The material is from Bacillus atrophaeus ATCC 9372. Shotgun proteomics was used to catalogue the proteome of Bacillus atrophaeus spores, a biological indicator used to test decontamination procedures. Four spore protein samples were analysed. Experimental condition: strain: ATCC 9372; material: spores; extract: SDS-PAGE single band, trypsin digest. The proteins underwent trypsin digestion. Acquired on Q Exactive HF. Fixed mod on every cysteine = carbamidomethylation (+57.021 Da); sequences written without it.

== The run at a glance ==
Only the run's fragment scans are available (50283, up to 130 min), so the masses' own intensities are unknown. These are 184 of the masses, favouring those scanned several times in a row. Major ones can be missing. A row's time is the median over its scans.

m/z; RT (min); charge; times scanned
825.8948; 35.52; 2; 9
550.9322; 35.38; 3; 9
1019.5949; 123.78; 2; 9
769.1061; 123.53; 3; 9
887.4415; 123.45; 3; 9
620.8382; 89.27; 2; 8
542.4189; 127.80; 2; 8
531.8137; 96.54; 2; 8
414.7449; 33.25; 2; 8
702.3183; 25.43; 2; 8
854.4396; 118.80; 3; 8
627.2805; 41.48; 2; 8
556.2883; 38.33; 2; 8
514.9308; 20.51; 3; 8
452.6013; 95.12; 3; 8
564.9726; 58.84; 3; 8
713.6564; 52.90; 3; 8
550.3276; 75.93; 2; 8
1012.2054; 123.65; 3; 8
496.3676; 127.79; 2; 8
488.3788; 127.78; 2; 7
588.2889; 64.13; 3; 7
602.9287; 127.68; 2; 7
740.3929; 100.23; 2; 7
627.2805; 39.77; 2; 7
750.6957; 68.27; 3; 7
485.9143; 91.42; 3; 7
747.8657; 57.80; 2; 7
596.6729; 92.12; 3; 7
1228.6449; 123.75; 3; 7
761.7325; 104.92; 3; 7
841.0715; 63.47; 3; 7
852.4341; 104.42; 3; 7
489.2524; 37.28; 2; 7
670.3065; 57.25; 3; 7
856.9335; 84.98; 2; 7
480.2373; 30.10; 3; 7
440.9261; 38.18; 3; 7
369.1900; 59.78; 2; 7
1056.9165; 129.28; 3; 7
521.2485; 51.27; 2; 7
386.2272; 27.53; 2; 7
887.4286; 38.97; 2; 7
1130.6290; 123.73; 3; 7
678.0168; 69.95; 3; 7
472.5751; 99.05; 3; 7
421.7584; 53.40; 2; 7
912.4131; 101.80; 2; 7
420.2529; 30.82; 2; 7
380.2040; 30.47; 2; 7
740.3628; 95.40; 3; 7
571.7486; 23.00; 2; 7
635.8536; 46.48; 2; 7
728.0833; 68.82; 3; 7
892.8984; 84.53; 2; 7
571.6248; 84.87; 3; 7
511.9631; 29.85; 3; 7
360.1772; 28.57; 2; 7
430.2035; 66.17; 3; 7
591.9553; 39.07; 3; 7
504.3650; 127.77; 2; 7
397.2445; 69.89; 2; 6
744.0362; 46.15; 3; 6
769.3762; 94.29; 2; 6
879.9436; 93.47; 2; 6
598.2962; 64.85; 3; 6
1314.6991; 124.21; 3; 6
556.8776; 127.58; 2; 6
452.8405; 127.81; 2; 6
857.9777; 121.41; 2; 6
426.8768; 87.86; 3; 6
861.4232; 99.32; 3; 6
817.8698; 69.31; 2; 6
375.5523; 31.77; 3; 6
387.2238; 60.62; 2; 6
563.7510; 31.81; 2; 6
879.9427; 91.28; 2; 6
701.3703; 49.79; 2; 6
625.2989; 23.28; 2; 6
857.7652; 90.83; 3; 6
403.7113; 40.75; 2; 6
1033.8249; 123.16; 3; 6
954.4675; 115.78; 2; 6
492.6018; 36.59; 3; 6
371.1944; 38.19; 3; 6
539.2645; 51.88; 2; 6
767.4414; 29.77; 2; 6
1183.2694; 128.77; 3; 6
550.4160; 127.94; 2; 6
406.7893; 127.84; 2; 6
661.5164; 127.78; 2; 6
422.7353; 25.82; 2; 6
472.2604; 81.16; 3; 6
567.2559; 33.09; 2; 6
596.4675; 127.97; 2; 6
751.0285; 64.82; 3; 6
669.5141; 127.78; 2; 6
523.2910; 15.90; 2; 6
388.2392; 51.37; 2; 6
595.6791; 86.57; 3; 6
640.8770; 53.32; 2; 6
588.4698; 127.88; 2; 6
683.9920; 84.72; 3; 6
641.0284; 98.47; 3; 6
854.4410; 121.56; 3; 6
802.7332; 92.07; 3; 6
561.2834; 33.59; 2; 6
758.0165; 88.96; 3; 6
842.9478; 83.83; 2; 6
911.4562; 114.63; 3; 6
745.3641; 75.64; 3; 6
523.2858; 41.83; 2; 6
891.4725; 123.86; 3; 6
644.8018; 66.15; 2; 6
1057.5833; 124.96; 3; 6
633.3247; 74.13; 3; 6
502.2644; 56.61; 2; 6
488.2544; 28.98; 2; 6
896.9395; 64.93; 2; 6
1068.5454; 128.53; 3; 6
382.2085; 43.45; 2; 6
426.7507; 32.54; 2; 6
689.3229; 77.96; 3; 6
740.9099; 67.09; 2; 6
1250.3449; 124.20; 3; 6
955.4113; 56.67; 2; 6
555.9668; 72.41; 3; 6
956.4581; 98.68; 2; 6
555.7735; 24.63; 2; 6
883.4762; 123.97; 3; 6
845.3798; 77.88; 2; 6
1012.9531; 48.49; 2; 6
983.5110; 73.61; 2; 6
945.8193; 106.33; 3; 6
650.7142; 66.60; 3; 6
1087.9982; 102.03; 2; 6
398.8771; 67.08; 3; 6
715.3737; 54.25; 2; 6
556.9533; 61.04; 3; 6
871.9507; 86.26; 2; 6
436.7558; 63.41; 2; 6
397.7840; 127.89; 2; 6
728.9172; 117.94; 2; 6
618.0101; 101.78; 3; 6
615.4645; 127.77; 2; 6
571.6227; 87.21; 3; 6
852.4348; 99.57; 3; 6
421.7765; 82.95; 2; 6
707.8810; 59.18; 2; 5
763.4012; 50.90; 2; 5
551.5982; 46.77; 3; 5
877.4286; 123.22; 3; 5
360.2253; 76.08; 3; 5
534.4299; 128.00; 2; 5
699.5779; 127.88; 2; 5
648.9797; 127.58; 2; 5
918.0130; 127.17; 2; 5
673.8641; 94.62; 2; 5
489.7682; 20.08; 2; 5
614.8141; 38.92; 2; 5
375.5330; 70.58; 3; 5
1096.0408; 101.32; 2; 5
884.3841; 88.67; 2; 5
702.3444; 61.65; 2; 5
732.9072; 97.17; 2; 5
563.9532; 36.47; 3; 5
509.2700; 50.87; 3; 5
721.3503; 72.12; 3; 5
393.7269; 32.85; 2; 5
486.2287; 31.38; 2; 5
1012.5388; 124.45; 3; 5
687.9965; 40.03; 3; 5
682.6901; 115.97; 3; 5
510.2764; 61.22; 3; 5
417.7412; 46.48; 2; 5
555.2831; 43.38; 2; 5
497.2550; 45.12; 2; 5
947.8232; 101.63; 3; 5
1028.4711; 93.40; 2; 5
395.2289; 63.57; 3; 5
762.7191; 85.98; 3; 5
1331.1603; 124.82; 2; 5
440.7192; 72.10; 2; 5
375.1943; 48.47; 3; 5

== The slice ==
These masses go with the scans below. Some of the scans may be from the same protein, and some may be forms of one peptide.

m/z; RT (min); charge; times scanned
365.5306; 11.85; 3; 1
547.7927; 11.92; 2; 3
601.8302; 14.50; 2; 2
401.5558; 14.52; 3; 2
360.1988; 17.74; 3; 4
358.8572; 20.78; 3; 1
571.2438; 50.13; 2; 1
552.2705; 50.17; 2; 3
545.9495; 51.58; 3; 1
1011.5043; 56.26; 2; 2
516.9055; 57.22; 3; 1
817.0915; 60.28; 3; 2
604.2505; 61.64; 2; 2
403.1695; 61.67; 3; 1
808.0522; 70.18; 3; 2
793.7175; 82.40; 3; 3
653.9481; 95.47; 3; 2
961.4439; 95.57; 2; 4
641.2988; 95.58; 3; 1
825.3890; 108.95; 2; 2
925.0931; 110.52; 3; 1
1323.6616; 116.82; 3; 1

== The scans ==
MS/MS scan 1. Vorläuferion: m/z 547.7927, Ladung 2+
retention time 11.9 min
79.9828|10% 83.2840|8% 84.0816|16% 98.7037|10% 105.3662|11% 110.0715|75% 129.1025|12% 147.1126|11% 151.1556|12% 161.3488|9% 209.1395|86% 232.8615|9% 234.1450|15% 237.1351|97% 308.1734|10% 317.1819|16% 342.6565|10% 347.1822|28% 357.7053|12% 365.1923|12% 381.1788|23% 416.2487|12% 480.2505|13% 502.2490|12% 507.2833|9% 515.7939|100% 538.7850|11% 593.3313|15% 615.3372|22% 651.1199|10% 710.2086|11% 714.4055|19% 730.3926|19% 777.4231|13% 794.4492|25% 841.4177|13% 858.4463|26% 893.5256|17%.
Peak identities: y1 = 147.11, y2 = 234.15, y3 = 381.18, y4 = 480.25, y5 = 593.33, y6 = 730.39, y7 = 858.45, b2 = 237.14, b3 = 365.19, b4 = 502.25, b5 = 615.34, b5(2+) = 308.17, b6 = 714.41, b6(2+) = 357.71, y1-H2O = 129.10, y3-CH4SO = 317.18, y4-CH4SO = 416.25, y7-CH4SO = 794.45, y7-NH3 = 841.42, y8-CH4SO = 893.53, b3-H2O = 347.18, a2 = 209.14, parent-CH4SO(2+) = 515.79, parent-H2O(2+) = 538.79, imm K-NH3 = 84.08, imm H = 110.07
Best match: HVQHLVM(ox)SK
Estimated confidence: firm, 99%
From: Spore membrane component (BATR1942_09340, A0ABM5LYI6)

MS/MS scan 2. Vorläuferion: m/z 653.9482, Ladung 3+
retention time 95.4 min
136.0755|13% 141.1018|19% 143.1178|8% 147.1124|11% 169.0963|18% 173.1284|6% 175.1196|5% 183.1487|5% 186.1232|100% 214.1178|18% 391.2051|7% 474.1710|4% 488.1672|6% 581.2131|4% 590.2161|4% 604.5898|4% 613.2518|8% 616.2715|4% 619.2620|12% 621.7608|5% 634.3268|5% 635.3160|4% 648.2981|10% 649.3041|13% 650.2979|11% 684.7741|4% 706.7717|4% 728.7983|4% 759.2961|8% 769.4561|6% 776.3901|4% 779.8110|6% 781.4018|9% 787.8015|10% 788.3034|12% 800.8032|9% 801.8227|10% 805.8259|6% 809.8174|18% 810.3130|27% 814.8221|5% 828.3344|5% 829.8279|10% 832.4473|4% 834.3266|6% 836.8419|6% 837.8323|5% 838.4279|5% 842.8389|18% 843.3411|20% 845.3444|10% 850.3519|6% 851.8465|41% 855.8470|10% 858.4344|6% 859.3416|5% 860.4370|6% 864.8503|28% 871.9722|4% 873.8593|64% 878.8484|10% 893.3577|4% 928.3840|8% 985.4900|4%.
Peak identities: y1 = 147.11, y7 = 781.40, y7(2+) = 391.21, y8 = 838.43, y9 = 985.49, y12(2+) = 684.77, y14(2+) = 801.82, y15(2+) = 845.34, y16(2+) = 873.86, b2 = 214.12, y15-NH3(2+) = 836.84, y16-H2O(2+) = 864.85, a2 = 186.12
Best match: NVGSFSESEFGPTFTSTK with a calcium ion in place of two protons (+37.947 Da) (unlocalised)
Estimated confidence: tentative, 40%
Other contenders: anything else (tentative, 60%)
From: Spore membrane component (BATR1942_09340, A0ABM5LYI6), if the peptide is right

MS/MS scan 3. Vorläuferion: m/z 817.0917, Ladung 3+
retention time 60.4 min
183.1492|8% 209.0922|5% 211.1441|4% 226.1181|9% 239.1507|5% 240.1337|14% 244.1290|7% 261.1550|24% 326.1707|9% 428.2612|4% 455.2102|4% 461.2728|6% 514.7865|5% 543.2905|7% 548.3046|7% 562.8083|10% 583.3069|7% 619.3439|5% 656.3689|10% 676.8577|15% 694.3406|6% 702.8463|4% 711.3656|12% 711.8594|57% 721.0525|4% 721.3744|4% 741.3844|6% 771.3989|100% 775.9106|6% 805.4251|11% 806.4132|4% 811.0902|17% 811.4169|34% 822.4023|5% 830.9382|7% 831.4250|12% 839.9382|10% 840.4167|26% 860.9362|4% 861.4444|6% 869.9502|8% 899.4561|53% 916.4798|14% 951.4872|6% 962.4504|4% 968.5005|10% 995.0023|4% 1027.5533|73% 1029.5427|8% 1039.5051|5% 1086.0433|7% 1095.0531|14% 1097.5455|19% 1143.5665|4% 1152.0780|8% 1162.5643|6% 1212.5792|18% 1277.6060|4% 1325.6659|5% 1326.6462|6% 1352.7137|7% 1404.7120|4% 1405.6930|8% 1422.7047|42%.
Peak identities: y2 = 261.16, y4 = 461.27, y5 = 548.30, y6 = 711.37, y7 = 840.42, y8 = 968.50, y9 = 1097.55, y10 = 1212.58, y11 = 1325.67, y12 = 1422.70, y12(2+) = 711.86, y13(2+) = 775.91, y14(2+) = 839.94, b4 = 428.26, b5 = 543.29, b6 = 656.37, b7 = 771.40, b8 = 899.46, b9 = 1027.55, b10(2+) = 562.81, b11(2+) = 619.34, b12 = 1352.71, b12(2+) = 676.86, b13(2+) = 741.38, b14(2+) = 805.43, b15(2+) = 869.95, b16(2+) = 951.49, b17(2+) = 995.00, b19(2+) = 1095.05, b20(2+) = 1152.08, y2-NH3 = 244.13, y6-NH3 = 694.34, y7-H2O = 822.40, y12-H2O = 1404.71, y12-NH3 = 1405.69, y12-H2O(2+) = 702.85, y14-H2O(2+) = 830.94, y14-NH3(2+) = 831.43, b15-H2O(2+) = 860.94, b15-NH3(2+) = 861.44, b19-H2O(2+) = 1086.04, b20-NH3(2+) = 1143.57, parent-H2O(3+) = 811.09, parent-NH3(3+) = 811.42, internal PL-CO = 183.15, internal PL = 211.14, internal PLD = 326.17, internal PLDE = 455.21, internal PLDEK = 583.31
Best match: ASIRDLDQKPLDEKEYSSLNK
Estimated confidence: firm, 99%
From: Spore membrane component (BATR1942_09340, A0ABM5LYI6)

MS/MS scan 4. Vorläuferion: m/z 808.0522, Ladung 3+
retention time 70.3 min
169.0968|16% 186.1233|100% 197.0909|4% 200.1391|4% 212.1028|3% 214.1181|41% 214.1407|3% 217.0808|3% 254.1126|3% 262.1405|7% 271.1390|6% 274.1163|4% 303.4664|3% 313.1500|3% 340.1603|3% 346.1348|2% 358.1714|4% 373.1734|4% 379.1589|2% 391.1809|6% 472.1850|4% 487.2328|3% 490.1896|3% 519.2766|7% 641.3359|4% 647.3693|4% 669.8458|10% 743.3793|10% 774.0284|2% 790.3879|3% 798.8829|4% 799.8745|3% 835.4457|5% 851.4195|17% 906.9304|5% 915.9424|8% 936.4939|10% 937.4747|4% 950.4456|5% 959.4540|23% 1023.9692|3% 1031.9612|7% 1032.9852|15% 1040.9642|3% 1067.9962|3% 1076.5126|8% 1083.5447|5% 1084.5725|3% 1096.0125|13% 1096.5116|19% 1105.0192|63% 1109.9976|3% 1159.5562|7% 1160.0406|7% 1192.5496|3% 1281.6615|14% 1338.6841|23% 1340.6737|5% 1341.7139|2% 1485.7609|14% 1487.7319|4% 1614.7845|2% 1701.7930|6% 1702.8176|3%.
Peak identities: y2 = 262.14, y3 = 391.18, y4 = 519.28, y5 = 647.37, y7 = 835.45, y8 = 936.49, y11 = 1281.66, y11(2+) = 641.34, y12 = 1338.68, y12(2+) = 669.85, y13 = 1485.76, y13(2+) = 743.38, y14 = 1614.78, y15(2+) = 851.42, y16(2+) = 915.94, y17(2+) = 959.45, y18(2+) = 1032.99, y19(2+) = 1076.51, y20(2+) = 1105.02, b2 = 214.12, b3 = 271.14, b4 = 358.17, y3-H2O = 373.17, y16-H2O(2+) = 906.93, y17-H2O(2+) = 950.45, y18-H2O(2+) = 1023.97, y19-NH3(2+) = 1068.00, y20-H2O(2+) = 1096.01, y20-NH3(2+) = 1096.51, b2-NH3 = 197.09, b3-NH3 = 254.11, b4-H2O = 340.16, b5-H2O = 487.23, a2 = 186.12, internal SE = 217.08, internal GSFS = 379.16
Best match: NVGSFSESEFGPTFTSTKKEDK
Estimated confidence: firm, 99%
From: Spore membrane component (BATR1942_09340, A0ABM5LYI6)

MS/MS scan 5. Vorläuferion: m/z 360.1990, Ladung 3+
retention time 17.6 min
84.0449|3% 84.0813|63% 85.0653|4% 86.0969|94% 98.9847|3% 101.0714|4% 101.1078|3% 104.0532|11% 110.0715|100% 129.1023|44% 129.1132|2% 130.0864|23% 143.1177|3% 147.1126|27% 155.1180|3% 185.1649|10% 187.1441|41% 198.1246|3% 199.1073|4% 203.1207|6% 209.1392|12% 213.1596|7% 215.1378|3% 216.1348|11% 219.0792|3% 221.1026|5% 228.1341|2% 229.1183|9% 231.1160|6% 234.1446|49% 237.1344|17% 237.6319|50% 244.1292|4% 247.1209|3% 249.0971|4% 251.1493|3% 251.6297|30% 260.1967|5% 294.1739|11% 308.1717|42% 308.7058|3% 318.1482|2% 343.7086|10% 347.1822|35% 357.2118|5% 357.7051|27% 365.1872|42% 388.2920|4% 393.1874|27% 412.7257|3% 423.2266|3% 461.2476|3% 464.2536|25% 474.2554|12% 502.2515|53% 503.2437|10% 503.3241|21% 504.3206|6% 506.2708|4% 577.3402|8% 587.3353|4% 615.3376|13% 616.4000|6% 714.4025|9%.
Compared with scan 1, the neutral mass is about 16.00 Da lighter. The peaks in common include that scan's b2, b4, b5, b5(2+), b6, b6(2+), y1 and y2. Shifted by that mass: scan 1's y4 to 464.25, y5 to 577.34.
Peak identities: y1 = 147.11, y2 = 234.14, y4 = 464.25, y5 = 577.34, b2 = 237.13, b4 = 502.25, b4(2+) = 251.63, b5 = 615.34, b5(2+) = 308.17, b6 = 714.40, b6(2+) = 357.71, b7(2+) = 423.23, y1-H2O = 129.10, y1-NH3 = 130.09, y2-H2O = 216.13, y7-H2O(2+) = 412.73, b3-H2O = 347.18, a2 = 209.14, a4 = 474.26, internal LV-CO = 185.16, internal VM-CO = 203.12, internal LV = 213.16, internal MS = 219.08, internal VQ = 228.13, internal VM = 231.12, internal HL = 251.15, internal VMS = 318.15, imm Q-NH3 = 84.04, imm K-NH3 = 84.08, imm L/I = 86.10, imm Q = 101.07, imm K = 101.11, imm M = 104.05, imm H = 110.07
Best match: HVQHLVMSK
Estimated confidence: firm, 99%
From: Spore membrane component (BATR1942_09340, A0ABM5LYI6)

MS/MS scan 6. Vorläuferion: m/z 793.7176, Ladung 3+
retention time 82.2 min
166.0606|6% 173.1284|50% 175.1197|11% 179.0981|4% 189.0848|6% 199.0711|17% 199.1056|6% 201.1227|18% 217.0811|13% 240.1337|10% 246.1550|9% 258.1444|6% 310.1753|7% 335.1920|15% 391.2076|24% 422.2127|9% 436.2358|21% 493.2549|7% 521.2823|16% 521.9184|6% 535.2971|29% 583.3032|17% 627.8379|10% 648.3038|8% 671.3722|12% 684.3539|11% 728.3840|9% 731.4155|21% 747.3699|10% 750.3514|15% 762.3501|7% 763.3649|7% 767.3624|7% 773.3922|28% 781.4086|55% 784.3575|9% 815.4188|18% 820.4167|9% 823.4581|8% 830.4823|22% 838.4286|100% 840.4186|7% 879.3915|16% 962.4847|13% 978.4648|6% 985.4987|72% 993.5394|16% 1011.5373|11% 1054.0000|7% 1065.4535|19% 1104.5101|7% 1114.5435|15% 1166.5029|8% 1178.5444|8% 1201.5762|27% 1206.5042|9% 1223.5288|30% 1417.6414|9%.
Peak identities: y3 = 335.19, y4 = 436.24, y5 = 583.30, y6 = 684.35, y7 = 781.41, y7(2+) = 391.21, y8 = 838.43, y9 = 985.50, y9(2+) = 493.25, y10 = 1114.54, y11 = 1201.58, y13 = 1417.64, b2 = 201.12, b6 = 671.37, b7 = 728.38, b8 = 815.42, b9 = 962.48, y8-H2O = 820.42, b14-H2O(2+) = 762.35, a2 = 173.13, internal TS = 189.08, internal SE-H2O = 199.07, internal PT = 199.11, internal SE = 217.08, internal EK-H2O = 240.13, internal EK = 258.14
Best match: TVEKNVGSFSESEFGPTFTSTK
Estimated confidence: firm, 99%
From: Spore membrane component (BATR1942_09340, A0ABM5LYI6)
Likely co-fragmented peptide: IHANVPVVYYGTGEENDFQAR/3 at m/z 793.72, with y1 = 175.12, y2 = 246.16, y4 = 521.28, b5 = 535.30, b7 = 731.42, y6 = 750.35, b8 = 830.48, y7 = 879.39, y9 = 1065.45, y10 = 1166.50, y11 = 1223.53

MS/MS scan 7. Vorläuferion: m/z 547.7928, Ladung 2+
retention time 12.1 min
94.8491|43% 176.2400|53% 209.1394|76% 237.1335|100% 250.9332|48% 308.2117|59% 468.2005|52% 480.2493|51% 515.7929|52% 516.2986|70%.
Peak identities: y4 = 480.25, b2 = 237.13, a2 = 209.14, parent-CH4SO(2+) = 515.79
Best match: HVQHLVM(ox)SK
Estimated confidence: good, 90%
From: Spore membrane component (BATR1942_09340, A0ABM5LYI6)

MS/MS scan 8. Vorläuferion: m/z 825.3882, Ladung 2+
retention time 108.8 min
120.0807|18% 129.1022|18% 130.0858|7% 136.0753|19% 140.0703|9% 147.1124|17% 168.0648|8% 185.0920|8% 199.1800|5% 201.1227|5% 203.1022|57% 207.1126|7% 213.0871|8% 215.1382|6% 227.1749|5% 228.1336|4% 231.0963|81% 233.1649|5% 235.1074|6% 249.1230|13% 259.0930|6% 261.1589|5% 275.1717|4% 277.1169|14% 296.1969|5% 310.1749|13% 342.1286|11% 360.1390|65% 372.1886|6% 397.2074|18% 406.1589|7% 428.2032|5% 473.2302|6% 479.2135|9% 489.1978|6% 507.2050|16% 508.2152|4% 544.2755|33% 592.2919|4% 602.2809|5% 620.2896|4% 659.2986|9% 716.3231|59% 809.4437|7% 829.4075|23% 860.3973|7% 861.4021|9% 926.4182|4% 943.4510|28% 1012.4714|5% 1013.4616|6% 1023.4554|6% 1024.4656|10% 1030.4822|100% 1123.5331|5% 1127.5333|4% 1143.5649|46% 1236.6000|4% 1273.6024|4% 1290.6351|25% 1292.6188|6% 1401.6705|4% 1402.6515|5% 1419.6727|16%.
Peak identities: y1 = 147.11, y2 = 310.17, y3 = 397.21, y4 = 544.28, y5 = 659.30, y6 = 716.32, y7 = 829.41, y8 = 943.45, y9 = 1030.48, y10 = 1143.56, y11 = 1290.64, y12 = 1419.67, b2 = 231.10, b3 = 360.14, b4 = 507.21, b5 = 620.29, y1-H2O = 129.10, y1-NH3 = 130.09, y8-NH3 = 926.42, y9-H2O = 1012.47, y9-NH3 = 1013.46, y11-NH3 = 1273.60, y12-H2O = 1401.67, y12-NH3 = 1402.65, b2-H2O = 213.09, b3-H2O = 342.13, b4-H2O = 489.20, b5-H2O = 602.28, a2 = 203.10, a4 = 479.21, a5 = 592.29, internal LS = 201.12, internal FS-CO = 207.11, internal NI = 228.13, internal FL-CO = 233.16, internal FS = 235.11, internal EF-CO = 249.12, internal EE = 259.09, internal FL = 261.16, internal EF = 277.12, internal SNIG = 372.19, internal EEF = 406.16, imm F = 120.08, imm Y = 136.08
Best match: TEEFLSNIGDFSYK
Estimated confidence: firm, 99%
From: Spore membrane component (BATR1942_09340, A0ABM5LYI6)

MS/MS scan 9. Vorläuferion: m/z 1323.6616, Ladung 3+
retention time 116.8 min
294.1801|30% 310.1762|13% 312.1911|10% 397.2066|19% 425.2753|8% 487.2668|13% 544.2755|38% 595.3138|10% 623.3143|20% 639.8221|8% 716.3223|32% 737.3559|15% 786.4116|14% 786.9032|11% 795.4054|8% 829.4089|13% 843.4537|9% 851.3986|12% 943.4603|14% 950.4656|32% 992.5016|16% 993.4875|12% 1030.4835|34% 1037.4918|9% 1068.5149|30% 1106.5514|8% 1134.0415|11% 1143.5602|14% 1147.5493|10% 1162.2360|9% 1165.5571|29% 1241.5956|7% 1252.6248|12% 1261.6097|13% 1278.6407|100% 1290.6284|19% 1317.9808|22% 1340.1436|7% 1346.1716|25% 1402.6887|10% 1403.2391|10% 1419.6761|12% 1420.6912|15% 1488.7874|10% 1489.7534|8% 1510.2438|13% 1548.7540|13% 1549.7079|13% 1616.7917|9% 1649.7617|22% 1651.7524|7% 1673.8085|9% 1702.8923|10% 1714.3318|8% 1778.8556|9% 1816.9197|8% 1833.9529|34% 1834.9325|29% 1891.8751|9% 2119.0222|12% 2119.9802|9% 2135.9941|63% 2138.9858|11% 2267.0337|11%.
Against scan 8, this peptide measures about 2319.20 Da heavier. Recurring here: scan 8's y4, y6, y7, y8, y9, y10, y11 and y12.
Peak identities: y2 = 310.18, y3 = 397.21, y4 = 544.28, y6 = 716.32, y7 = 829.41, y8 = 943.46, y9 = 1030.48, y10 = 1143.56, y11 = 1290.63, y12 = 1419.68, y14 = 1649.76, y16 = 1891.88, y18 = 2135.99, y18(2+) = 1068.51, y19 = 2267.03, y19(2+) = 1134.04, y23(2+) = 1346.17, y24(2+) = 1402.69, y26(2+) = 1510.24, y28(2+) = 1616.79, y29(2+) = 1673.81, b6 = 623.31, b7 = 737.36, b8 = 851.40, b9 = 950.47, b10 = 1037.49, b11 = 1165.56, b12 = 1278.64, b12(2+) = 639.82, b14 = 1488.79, b15(2+) = 795.41, b16 = 1702.89, b17 = 1833.95, y18-NH3 = 2119.02, b11-H2O = 1147.55, b12-NH3 = 1261.61, b15-H2O(2+) = 786.41, b15-NH3(2+) = 786.90, b16-NH3(2+) = 843.45, b17-NH3 = 1816.92, a6 = 595.31, parent-NH3(3+) = 1317.98, internal PLT-H2O = 294.18, internal PLT = 312.19, internal LPLT = 425.28, internal PFNK = 487.27, y12 isotope = 1420.69
Best match: ITAEAHNNVSQLPLTLMPFNKTEEFLSNIGDFSYK
Estimated confidence: firm, 99%
From: Spore membrane component (BATR1942_09340, A0ABM5LYI6)

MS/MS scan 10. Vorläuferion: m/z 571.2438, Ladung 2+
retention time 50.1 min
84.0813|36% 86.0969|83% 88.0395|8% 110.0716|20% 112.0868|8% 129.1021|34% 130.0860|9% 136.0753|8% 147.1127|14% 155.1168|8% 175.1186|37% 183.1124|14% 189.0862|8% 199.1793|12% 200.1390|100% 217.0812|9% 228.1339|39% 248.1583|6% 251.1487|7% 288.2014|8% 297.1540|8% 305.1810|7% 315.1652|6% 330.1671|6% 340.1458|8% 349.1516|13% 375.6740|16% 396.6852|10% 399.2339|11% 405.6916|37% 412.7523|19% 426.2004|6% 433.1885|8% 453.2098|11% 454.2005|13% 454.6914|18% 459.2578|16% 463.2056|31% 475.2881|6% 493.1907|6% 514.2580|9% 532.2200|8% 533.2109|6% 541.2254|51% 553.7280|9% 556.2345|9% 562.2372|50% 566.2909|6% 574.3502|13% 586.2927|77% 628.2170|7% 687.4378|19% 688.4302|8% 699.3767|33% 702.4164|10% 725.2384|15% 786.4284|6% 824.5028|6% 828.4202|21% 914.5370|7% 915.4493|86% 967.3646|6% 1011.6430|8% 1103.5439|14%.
Peak identities: none made
Best match: unassigned

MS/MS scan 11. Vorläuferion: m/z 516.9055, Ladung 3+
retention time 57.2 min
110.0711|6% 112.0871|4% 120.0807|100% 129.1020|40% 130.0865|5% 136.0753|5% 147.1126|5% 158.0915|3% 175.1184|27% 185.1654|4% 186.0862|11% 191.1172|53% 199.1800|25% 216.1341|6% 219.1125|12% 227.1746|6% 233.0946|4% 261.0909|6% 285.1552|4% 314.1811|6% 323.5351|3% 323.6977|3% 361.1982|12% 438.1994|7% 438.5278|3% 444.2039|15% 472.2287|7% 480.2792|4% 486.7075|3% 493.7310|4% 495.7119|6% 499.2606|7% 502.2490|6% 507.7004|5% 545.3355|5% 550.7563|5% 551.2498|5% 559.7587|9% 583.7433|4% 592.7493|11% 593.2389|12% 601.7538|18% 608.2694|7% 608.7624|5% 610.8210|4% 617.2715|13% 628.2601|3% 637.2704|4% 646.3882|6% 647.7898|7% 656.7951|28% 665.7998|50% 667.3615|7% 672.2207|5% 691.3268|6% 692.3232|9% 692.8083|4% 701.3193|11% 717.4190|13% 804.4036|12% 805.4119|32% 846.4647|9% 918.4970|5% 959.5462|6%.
Peak identities: y1 = 147.11, y9(2+) = 559.76, y10(2+) = 617.27, y11(2+) = 665.80, y11(3+) = 444.20, y12(2+) = 701.32, b2 = 219.11, y1-H2O = 129.10, y1-NH3 = 130.09, y9-H2O(2+) = 550.76, y9-NH3(2+) = 551.25, y10-H2O(2+) = 608.27, y10-NH3(2+) = 608.76, y11-H2O(2+) = 656.80, a2 = 191.12, imm F = 120.08, imm Y = 136.08
Best match: FAPDDNYSIKVNK and a calcium ion in place of two protons (+37.947 Da), position not fixed by the fragments
Estimated confidence: tentative, 40%
Other contenders: anything else (tentative, 60%)
From: Spore membrane component (BATR1942_09340, A0ABM5LYI6), if the peptide is right

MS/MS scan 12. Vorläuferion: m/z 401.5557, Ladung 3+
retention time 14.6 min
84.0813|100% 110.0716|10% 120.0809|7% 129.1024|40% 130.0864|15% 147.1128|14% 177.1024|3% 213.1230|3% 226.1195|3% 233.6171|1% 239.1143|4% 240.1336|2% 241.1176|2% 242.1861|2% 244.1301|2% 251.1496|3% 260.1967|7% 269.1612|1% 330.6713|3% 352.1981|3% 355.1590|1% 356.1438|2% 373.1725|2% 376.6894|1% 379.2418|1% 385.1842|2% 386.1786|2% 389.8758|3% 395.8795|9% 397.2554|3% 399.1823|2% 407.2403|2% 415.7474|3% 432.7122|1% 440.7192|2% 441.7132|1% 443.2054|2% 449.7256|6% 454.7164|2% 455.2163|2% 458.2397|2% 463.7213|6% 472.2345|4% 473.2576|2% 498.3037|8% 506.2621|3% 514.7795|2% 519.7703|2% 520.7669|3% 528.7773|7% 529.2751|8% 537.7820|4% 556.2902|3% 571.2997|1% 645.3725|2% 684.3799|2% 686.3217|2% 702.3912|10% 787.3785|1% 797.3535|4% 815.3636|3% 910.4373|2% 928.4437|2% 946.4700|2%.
Peak identities: y1 = 147.11, y2 = 260.20, y3 = 397.26, y4 = 498.30, y5 = 645.37, y6 = 702.39, y7(2+) = 415.75, y8(2+) = 473.26, y9(2+) = 537.78, b3 = 373.17, b8(2+) = 472.23, b9(2+) = 528.78, y1-H2O = 129.10, y1-NH3 = 130.09, y2-H2O = 242.19, y3-H2O = 379.24, y6-H2O = 684.38, b2-H2O = 240.13, b2-NH3 = 241.12, b3-H2O = 355.16, b3-NH3 = 356.14, b8-NH3(2+) = 463.72, b9-H2O(2+) = 519.77, parent-NH3(3+) = 395.88, internal THL = 352.20, internal GFTH = 443.21, imm K-NH3 = 84.08, imm H = 110.07, imm F = 120.08, b9(2+) isotope = 529.28
Best match: KEDKGFTHLK
Estimated confidence: firm, 99%
From: Spore membrane component (BATR1942_09340, A0ABM5LYI6)

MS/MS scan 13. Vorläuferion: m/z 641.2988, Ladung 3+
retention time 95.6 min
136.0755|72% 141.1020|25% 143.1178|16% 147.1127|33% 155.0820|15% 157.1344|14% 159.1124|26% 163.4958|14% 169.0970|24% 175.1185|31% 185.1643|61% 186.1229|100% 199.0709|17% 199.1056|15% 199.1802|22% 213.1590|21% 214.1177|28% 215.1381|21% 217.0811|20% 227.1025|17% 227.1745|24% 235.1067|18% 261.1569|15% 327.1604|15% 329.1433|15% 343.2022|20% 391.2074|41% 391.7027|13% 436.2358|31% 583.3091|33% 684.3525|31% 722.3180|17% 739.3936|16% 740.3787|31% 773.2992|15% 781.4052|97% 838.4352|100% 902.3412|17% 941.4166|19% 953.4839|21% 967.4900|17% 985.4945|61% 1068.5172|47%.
Against scan 6, this peptide measures about 457.26 Da lighter. Recurring here: that scan's y4, y5, y6, y7, y7(2+), y8 and y9. Shifted by that mass: scan 6's b6 to 214.12 (b2 here).
Peak identities: y1 = 147.11, y4 = 436.24, y5 = 583.31, y6 = 684.35, y7 = 781.41, y7(2+) = 391.21, y8 = 838.44, y9 = 985.49, b2 = 214.12, y9-H2O = 967.49, a2 = 186.12, internal GP = 155.08, internal SE-H2O = 199.07, internal PT = 199.11, internal SE = 217.08, internal SF = 235.11
Best match: NVGSFSESEFGPTFTSTK
Estimated confidence: good, 90%
From: Spore membrane component (BATR1942_09340, A0ABM5LYI6)

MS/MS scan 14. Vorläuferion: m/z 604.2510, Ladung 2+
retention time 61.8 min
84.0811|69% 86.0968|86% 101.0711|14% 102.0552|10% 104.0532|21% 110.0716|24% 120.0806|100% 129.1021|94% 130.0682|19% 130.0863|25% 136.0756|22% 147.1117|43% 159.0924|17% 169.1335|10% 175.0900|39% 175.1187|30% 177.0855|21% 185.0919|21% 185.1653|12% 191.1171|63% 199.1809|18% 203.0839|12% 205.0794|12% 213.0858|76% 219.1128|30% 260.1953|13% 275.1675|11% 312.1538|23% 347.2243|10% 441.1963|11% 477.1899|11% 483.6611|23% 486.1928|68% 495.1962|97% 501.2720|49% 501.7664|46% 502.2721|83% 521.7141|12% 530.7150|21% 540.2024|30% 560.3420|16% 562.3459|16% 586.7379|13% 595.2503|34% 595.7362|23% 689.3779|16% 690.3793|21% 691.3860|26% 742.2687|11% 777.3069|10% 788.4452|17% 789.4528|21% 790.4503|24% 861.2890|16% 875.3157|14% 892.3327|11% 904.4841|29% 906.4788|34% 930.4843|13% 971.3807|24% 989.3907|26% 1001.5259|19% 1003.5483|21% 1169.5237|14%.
Peak identities: y1 = 147.11, y2 = 260.20, y3 = 347.22, y6 = 777.31, y7 = 892.33, y8 = 989.39, y8(2+) = 495.20, y9(2+) = 530.72, b2 = 219.11, y1-H2O = 129.10, y1-NH3 = 130.09, y7-NH3 = 875.32, y8-H2O = 971.38, y8-H2O(2+) = 486.19, y9-H2O(2+) = 521.71, a2 = 191.12, parent-H2O(2+) = 595.25, parent-NH3(2+) = 595.74, internal PD-CO = 185.09, internal PD = 213.09, imm K-NH3 = 84.08, imm L/I = 86.10, imm F = 120.08, imm Y = 136.08
Best match: FAPDDNYSIK, carrying a calcium ion in place of two protons (+37.947 Da) at an undetermined site
Estimated confidence: good, 90%
From: Spore membrane component (BATR1942_09340, A0ABM5LYI6)

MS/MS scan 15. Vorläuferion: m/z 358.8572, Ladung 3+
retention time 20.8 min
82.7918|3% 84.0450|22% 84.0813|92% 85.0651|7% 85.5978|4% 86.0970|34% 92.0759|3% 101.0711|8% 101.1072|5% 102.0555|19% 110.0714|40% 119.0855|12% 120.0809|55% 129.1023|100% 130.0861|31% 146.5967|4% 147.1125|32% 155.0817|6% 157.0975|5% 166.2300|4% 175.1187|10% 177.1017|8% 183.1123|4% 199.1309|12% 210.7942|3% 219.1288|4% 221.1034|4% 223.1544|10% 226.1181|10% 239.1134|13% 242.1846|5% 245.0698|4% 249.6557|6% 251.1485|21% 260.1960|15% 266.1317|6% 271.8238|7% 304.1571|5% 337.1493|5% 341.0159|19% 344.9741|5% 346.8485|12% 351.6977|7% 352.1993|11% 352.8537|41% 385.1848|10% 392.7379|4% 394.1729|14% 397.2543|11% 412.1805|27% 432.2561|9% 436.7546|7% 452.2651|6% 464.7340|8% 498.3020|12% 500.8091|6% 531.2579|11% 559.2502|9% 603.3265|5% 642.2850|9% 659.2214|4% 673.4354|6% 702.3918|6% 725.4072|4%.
Compared with scan 12, the neutral mass is about 128.10 Da lighter. The peaks in common include scan 12's y1, y2, y3, y4 and y6. Moved by the same mass, divided by the ion's charge: that scan's y7(2+) to 351.70 (y6(2+) here).
Peak identities: y1 = 147.11, y2 = 260.20, y3 = 397.25, y3(2+) = 199.13, y4 = 498.30, y4(2+) = 249.66, y6 = 702.39, y6(2+) = 351.70, y1-H2O = 129.10, y1-NH3 = 130.09, y2-H2O = 242.18, b4-H2O = 412.18, b5-H2O = 559.25, a1 = 102.06, parent-H2O(3+) = 352.85, internal TH-H2O = 221.10, internal HL-CO = 223.15, internal TH = 239.11, internal HL = 251.15, internal THL = 352.20, imm E-H2O = 84.05, imm K-NH3 = 84.08, imm L/I = 86.10, imm K = 101.11, imm H = 110.07, imm F = 120.08
Best match: EDKGFTHLK
Estimated confidence: firm, 99%
From: Spore membrane component (BATR1942_09340, A0ABM5LYI6)

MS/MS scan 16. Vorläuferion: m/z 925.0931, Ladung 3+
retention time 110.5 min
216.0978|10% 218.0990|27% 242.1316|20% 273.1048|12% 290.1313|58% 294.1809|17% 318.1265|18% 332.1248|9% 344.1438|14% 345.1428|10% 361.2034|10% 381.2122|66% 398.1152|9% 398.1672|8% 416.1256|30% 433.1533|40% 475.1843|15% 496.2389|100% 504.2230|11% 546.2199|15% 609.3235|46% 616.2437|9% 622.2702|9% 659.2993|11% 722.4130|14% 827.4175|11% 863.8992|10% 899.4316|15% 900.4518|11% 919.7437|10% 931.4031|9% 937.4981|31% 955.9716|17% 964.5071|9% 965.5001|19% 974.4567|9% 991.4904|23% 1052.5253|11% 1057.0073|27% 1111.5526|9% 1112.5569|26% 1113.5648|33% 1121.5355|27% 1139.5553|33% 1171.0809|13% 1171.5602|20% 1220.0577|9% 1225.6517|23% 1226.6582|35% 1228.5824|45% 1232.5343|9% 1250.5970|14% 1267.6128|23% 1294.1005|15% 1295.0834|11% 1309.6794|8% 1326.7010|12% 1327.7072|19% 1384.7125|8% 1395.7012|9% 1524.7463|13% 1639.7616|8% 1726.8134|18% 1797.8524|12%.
Peak identities: y2 = 294.18, y3 = 381.21, y4 = 496.24, y5 = 609.32, y6 = 722.41, y8 = 937.50, y9 = 1052.53, y10 = 1139.56, y11 = 1267.61, y12 = 1395.70, y13 = 1524.75, y14 = 1639.76, y15 = 1726.81, y15(2+) = 863.90, y16 = 1797.85, y16(2+) = 899.43, y17(2+) = 955.97, y18(2+) = 991.49, y19(2+) = 1057.01, y20(2+) = 1121.54, y22(2+) = 1228.58, y23(2+) = 1294.10, b2 = 318.13, b3 = 433.15, y11-NH3 = 1250.60, y22-NH3(2+) = 1220.06, a2 = 290.13, internal QS = 216.10, internal EMA = 332.12, internal DVE = 344.14, internal MDVE = 475.18
Best match: WMDVEMALASDEKQSDNTIIN(deam)SFK
Estimated confidence: firm, 99%
From: Spore membrane component (BATR1942_09340, A0ABM5LYI6)

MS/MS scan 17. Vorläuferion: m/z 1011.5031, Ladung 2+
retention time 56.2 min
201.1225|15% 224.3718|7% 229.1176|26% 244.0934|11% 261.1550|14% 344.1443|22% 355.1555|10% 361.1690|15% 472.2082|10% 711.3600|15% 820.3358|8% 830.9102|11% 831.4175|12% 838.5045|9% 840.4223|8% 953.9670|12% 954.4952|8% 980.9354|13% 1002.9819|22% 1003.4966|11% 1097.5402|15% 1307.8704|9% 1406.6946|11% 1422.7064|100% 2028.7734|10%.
Compared with scan 3, the neutral mass is about 427.26 Da lighter. The peaks in common include scan 3's y2, y6, y9 and y12. Shifted by that mass: scan 3's b7 to 344.14 (b3 here).
Peak identities: y2 = 261.16, y6 = 711.36, y9 = 1097.54, y12 = 1422.71, b2 = 229.12, b3 = 344.14, b4 = 472.21, y14-NH3(2+) = 831.42, a2 = 201.12, parent-NH3(2+) = 1002.98, internal DQ = 244.09
Best match: DLDQKPLDEKEYSSLNK
Estimated confidence: firm, 99%
From: Spore membrane component (BATR1942_09340, A0ABM5LYI6)

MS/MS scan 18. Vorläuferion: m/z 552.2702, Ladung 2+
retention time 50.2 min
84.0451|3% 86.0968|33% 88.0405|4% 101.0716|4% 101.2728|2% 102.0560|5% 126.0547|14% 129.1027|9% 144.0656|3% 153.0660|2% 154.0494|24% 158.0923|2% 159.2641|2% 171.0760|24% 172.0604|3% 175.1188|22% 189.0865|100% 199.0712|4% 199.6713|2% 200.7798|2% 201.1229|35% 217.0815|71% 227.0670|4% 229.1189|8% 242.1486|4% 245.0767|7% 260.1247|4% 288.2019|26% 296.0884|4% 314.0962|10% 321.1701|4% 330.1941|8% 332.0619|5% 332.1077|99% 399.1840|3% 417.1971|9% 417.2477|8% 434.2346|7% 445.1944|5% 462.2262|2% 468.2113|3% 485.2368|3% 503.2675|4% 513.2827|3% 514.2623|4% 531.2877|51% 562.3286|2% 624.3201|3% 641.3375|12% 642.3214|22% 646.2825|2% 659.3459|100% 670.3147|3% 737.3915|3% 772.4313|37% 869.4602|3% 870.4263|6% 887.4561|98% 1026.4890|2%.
Peak identities: y1 = 175.12, y2 = 288.20, y3 = 417.25, y4 = 531.29, y5 = 659.35, y6 = 772.43, y7 = 887.46, b2 = 217.08, b3 = 332.11, b4 = 445.19, y1-NH3 = 158.09, y4-H2O = 513.28, y4-NH3 = 514.26, y5-H2O = 641.34, y5-NH3 = 642.32, y5-H2O(2+) = 321.17, y7-NH3 = 870.43, b2-H2O = 199.07, b3-H2O = 314.10, a2 = 189.09, a4 = 417.20, internal DI-CO = 201.12, internal ED-H2O = 227.07, internal DI = 229.12, internal IQ = 242.15, internal ED = 245.08, internal IQNE = 485.24, imm E-H2O = 84.05, imm L/I = 86.10, imm D = 88.04, imm Q = 101.07, imm E = 102.06
Best match: SEDIQNELR
Estimated confidence: firm, 99%
From: Spore membrane component (BATR1942_09340, A0ABM5LYI6)

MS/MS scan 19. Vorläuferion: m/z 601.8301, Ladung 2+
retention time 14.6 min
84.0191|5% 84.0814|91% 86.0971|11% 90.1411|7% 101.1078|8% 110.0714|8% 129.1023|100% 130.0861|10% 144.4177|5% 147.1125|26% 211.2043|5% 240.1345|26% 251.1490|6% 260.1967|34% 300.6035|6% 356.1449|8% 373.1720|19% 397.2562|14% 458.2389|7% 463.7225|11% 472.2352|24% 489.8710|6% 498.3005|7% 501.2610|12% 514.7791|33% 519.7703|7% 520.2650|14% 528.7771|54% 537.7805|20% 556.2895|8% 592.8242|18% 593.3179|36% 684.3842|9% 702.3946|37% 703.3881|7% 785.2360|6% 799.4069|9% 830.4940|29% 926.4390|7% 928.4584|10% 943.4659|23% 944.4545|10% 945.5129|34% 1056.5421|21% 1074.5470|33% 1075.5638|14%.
The same neutral mass as scan 12, in a different charge state and at about the same time. The peaks in common include scan 12's b8(2+), b9(2+), y1, y2, y3, y4, y6 and y9(2+).
Peak identities: y1 = 147.11, y2 = 260.20, y3 = 397.26, y4 = 498.30, y6 = 702.39, y7 = 830.49, y8 = 945.51, y9 = 1074.55, y9(2+) = 537.78, b3 = 373.17, b4 = 501.26, b8 = 943.47, b8(2+) = 472.24, b9 = 1056.54, b9(2+) = 528.78, y1-H2O = 129.10, y1-NH3 = 130.09, y6-H2O = 684.38, b2-H2O = 240.13, b3-NH3 = 356.14, b8-NH3 = 926.44, b8-NH3(2+) = 463.72, b9-H2O(2+) = 519.77, b9-NH3(2+) = 520.27, a1 = 101.11, parent-H2O(2+) = 592.82, parent-NH3(2+) = 593.32, internal HL = 251.15, imm K-NH3 = 84.08, imm L/I = 86.10, imm H = 110.07
Best match: KEDKGFTHLK
Estimated confidence: firm, 99%
From: Spore membrane component (BATR1942_09340, A0ABM5LYI6)

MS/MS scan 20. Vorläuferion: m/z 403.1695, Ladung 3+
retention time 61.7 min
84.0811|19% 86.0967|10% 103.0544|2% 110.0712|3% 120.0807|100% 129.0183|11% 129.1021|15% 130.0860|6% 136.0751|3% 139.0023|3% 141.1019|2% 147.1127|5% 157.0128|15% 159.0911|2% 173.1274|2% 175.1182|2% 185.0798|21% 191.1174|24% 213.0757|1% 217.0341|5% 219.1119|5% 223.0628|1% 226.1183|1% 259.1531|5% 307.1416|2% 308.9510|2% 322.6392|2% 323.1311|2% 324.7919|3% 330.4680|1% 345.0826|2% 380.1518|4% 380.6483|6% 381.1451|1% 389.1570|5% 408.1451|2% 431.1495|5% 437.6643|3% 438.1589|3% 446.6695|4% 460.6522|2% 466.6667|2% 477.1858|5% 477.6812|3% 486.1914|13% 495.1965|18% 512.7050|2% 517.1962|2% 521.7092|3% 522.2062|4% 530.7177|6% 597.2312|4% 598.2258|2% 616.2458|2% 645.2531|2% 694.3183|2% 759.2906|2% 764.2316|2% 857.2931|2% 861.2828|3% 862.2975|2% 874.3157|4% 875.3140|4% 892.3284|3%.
Same neutral mass as scan 14, at another charge and at about the same time. Shared peaks include that scan's b2, y1, y7, y8(2+) and y9(2+).
Peak identities: y1 = 147.11, y6(2+) = 389.16, y7 = 892.33, y7(2+) = 446.67, y8(2+) = 495.20, y8(3+) = 330.47, y9(2+) = 530.72, b2 = 219.11, y1-H2O = 129.10, y1-NH3 = 130.09, y6-H2O = 759.29, y6-H2O(2+) = 380.15, y6-NH3(2+) = 380.65, y7-H2O = 874.32, y7-NH3 = 875.31, y7-H2O(2+) = 437.66, y7-NH3(2+) = 438.16, y8-H2O(2+) = 486.19, y9-H2O(2+) = 521.71, y9-NH3(2+) = 522.21, a2 = 191.12, imm K-NH3 = 84.08, imm L/I = 86.10, imm F = 120.08, imm Y = 136.08
Best match: FAPDDNYSIK, carrying a calcium ion in place of two protons (+37.947 Da) at an undetermined site
Estimated confidence: good, 90%
From: Spore membrane component (BATR1942_09340, A0ABM5LYI6)

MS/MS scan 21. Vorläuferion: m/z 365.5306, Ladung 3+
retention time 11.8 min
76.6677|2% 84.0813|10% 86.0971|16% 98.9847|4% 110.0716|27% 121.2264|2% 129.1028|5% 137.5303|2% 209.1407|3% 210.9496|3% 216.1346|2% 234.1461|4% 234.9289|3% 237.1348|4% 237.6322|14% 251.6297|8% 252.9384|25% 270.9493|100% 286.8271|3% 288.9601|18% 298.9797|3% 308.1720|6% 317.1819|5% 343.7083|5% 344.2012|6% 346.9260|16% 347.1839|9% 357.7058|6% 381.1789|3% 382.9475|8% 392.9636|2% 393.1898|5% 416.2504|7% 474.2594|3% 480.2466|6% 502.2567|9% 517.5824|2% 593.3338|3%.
Same neutral mass as scan 1, in a different charge state and at about the same time. Recurring here: scan 1's b2, b4, b5(2+), b6(2+), y2, y3, y4 and y5.
Peak identities: y2 = 234.15, y3 = 381.18, y4 = 480.25, y5 = 593.33, b2 = 237.13, b4 = 502.26, b4(2+) = 251.63, b5(2+) = 308.17, b6(2+) = 357.71, y1-H2O = 129.10, y2-H2O = 216.13, y3-CH4SO = 317.18, y4-CH4SO = 416.25, b3-H2O = 347.18, a2 = 209.14, a4 = 474.26, parent-CH4SO(3+) = 344.20, imm K-NH3 = 84.08, imm L/I = 86.10, imm H = 110.07
Best match: HVQHLVM(ox)SK
Estimated confidence: firm, 99%
From: Spore membrane component (BATR1942_09340, A0ABM5LYI6)

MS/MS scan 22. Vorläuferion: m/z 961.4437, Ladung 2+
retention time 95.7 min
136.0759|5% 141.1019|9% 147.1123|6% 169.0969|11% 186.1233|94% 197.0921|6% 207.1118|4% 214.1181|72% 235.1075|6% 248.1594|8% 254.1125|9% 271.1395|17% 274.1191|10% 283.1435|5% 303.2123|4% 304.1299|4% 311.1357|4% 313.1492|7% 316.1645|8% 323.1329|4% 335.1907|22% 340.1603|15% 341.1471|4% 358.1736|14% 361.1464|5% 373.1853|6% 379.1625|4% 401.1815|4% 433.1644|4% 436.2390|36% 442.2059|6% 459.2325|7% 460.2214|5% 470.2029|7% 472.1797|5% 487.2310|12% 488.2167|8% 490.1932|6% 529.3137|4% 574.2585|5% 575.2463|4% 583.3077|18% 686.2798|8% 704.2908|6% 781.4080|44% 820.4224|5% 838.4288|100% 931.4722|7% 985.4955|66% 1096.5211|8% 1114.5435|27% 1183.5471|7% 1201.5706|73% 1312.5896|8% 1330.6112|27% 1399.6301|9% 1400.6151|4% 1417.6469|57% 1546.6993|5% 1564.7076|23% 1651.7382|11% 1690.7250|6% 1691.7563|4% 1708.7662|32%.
The same neutral mass as scan 13, in a different charge state and at about the same time. Recurring here: that scan's b2, y1, y4, y5, y7, y8 and y9.
Peak identities: y1 = 147.11, y2 = 248.16, y3 = 335.19, y4 = 436.24, y5 = 583.31, y7 = 781.41, y8 = 838.43, y9 = 985.50, y10 = 1114.54, y11 = 1201.57, y12 = 1330.61, y13 = 1417.65, y14 = 1564.71, y15 = 1651.74, y16 = 1708.77, b2 = 214.12, b3 = 271.14, b4 = 358.17, y8-H2O = 820.42, y10-H2O = 1096.52, y13-H2O = 1399.63, y13-NH3 = 1400.62, y14-H2O = 1546.70, b2-NH3 = 197.09, b3-NH3 = 254.11, b4-H2O = 340.16, b4-NH3 = 341.15, b5-H2O = 487.23, b5-NH3 = 488.22, b6-H2O = 574.26, b6-NH3 = 575.25, b7-NH3 = 704.29, a2 = 186.12, internal SF-CO = 207.11, internal SF = 235.11, internal GSFS = 379.16
Best match: NVGSFSESEFGPTFTSTK
Estimated confidence: firm, 99%
From: Spore membrane component (BATR1942_09340, A0ABM5LYI6)

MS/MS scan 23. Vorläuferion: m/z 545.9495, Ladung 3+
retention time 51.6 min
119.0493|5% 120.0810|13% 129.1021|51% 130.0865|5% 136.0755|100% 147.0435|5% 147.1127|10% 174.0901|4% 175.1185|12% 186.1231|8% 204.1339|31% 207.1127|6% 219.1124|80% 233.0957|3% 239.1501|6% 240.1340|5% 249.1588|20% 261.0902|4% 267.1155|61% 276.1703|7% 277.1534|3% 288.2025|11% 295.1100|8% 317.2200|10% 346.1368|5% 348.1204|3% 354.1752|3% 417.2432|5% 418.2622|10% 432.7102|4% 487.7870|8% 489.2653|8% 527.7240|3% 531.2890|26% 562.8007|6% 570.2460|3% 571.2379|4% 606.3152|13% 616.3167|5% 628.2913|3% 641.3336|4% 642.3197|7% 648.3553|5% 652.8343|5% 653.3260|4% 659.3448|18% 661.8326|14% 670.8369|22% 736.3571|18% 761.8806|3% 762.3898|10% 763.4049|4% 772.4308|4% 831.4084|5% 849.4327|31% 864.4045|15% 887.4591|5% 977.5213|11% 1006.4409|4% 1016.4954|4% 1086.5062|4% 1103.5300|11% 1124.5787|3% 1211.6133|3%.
Compared with scan 18, the neutral mass is about 532.30 Da heavier. The peaks in common include scan 18's y1, y2, y3, y4, y5, y6 and y7. Shifted by that mass: that scan's b3 to 864.40 (b7 here).
Peak identities: y1 = 175.12, y2 = 288.20, y3 = 417.24, y4 = 531.29, y5 = 659.34, y6 = 772.43, y7 = 887.46, y8 = 1016.50, y9 = 1103.53, y10(2+) = 616.32, y12(2+) = 761.88, b2 = 277.15, b7 = 864.40, b7(2+) = 432.71, y5-H2O = 641.33, y5-NH3 = 642.32, y9-NH3 = 1086.51, a2 = 249.16, imm Y = 136.08
Best match: LYQKSEDIQNELR
Estimated confidence: firm, 99%
From: Spore membrane component (BATR1942_09340, A0ABM5LYI6)
Likely co-fragmented peptide: YMESFKSNTETIGK/3 at m/z 545.60, with y1 = 147.11, y2 = 204.13, b2 = 295.11, y3 = 317.22, y4 = 418.26, y6 = 648.36, y8 = 849.43, y9 = 977.52

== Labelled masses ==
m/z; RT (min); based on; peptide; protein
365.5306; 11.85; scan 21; HVQHLVM(ox)SK; Spore membrane component (A0ABM5LYI6)
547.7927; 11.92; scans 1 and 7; HVQHLVM(ox)SK; Spore membrane component (A0ABM5LYI6)
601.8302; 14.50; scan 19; KEDKGFTHLK; Spore membrane component (A0ABM5LYI6)
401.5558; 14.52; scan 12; KEDKGFTHLK; Spore membrane component (A0ABM5LYI6)
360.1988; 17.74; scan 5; HVQHLVMSK; Spore membrane component (A0ABM5LYI6)
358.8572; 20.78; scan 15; EDKGFTHLK; Spore membrane component (A0ABM5LYI6)
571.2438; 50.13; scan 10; no label; -
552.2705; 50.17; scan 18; SEDIQNELR; Spore membrane component (A0ABM5LYI6)
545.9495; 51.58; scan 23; LYQKSEDIQNELR; Spore membrane component (A0ABM5LYI6)
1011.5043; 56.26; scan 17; DLDQKPLDEKEYSSLNK; Spore membrane component (A0ABM5LYI6)
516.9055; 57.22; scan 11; FAPDDNYSIKVNK and a calcium ion in place of two protons (+37.947 Da), position not fixed by the fragments (only a guess); Spore membrane component (A0ABM5LYI6), if the peptide is right
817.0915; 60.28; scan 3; ASIRDLDQKPLDEKEYSSLNK; Spore membrane component (A0ABM5LYI6)
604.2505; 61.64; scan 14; FAPDDNYSIK and a calcium ion in place of two protons (+37.947 Da), position not fixed by the fragments; Spore membrane component (A0ABM5LYI6)
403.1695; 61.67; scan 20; FAPDDNYSIK plus a calcium ion in place of two protons (+37.947 Da), site not determined; Spore membrane component (A0ABM5LYI6)
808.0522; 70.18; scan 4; NVGSFSESEFGPTFTSTKKEDK; Spore membrane component (A0ABM5LYI6)
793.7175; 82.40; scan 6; TVEKNVGSFSESEFGPTFTSTK; Spore membrane component (A0ABM5LYI6)
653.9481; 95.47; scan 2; NVGSFSESEFGPTFTSTK plus a calcium ion in place of two protons (+37.947 Da), site not determined (only a guess); Spore membrane component (A0ABM5LYI6), if the peptide is right
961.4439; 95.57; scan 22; NVGSFSESEFGPTFTSTK; Spore membrane component (A0ABM5LYI6)
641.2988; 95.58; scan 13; NVGSFSESEFGPTFTSTK; Spore membrane component (A0ABM5LYI6)
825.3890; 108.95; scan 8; TEEFLSNIGDFSYK; Spore membrane component (A0ABM5LYI6)
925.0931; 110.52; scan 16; WMDVEMALASDEKQSDNTIIN(deam)SFK; Spore membrane component (A0ABM5LYI6)
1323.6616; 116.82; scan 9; ITAEAHNNVSQLPLTLMPFNKTEEFLSNIGDFSYK; Spore membrane component (A0ABM5LYI6)

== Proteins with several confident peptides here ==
- Scans 1, 3, 4, 5, 6, 7, 8, 9, 12, 13, 14, 15, 16, 17, 18, 19, 20, 21, 22 and 23: 14 peptides of Spore membrane component (BATR1942_09340, A0ABM5LYI6). These scans cover residues 79-156, 160-215 and 231-240 of its 449 residues. Scans 2 and 11 may belong here too.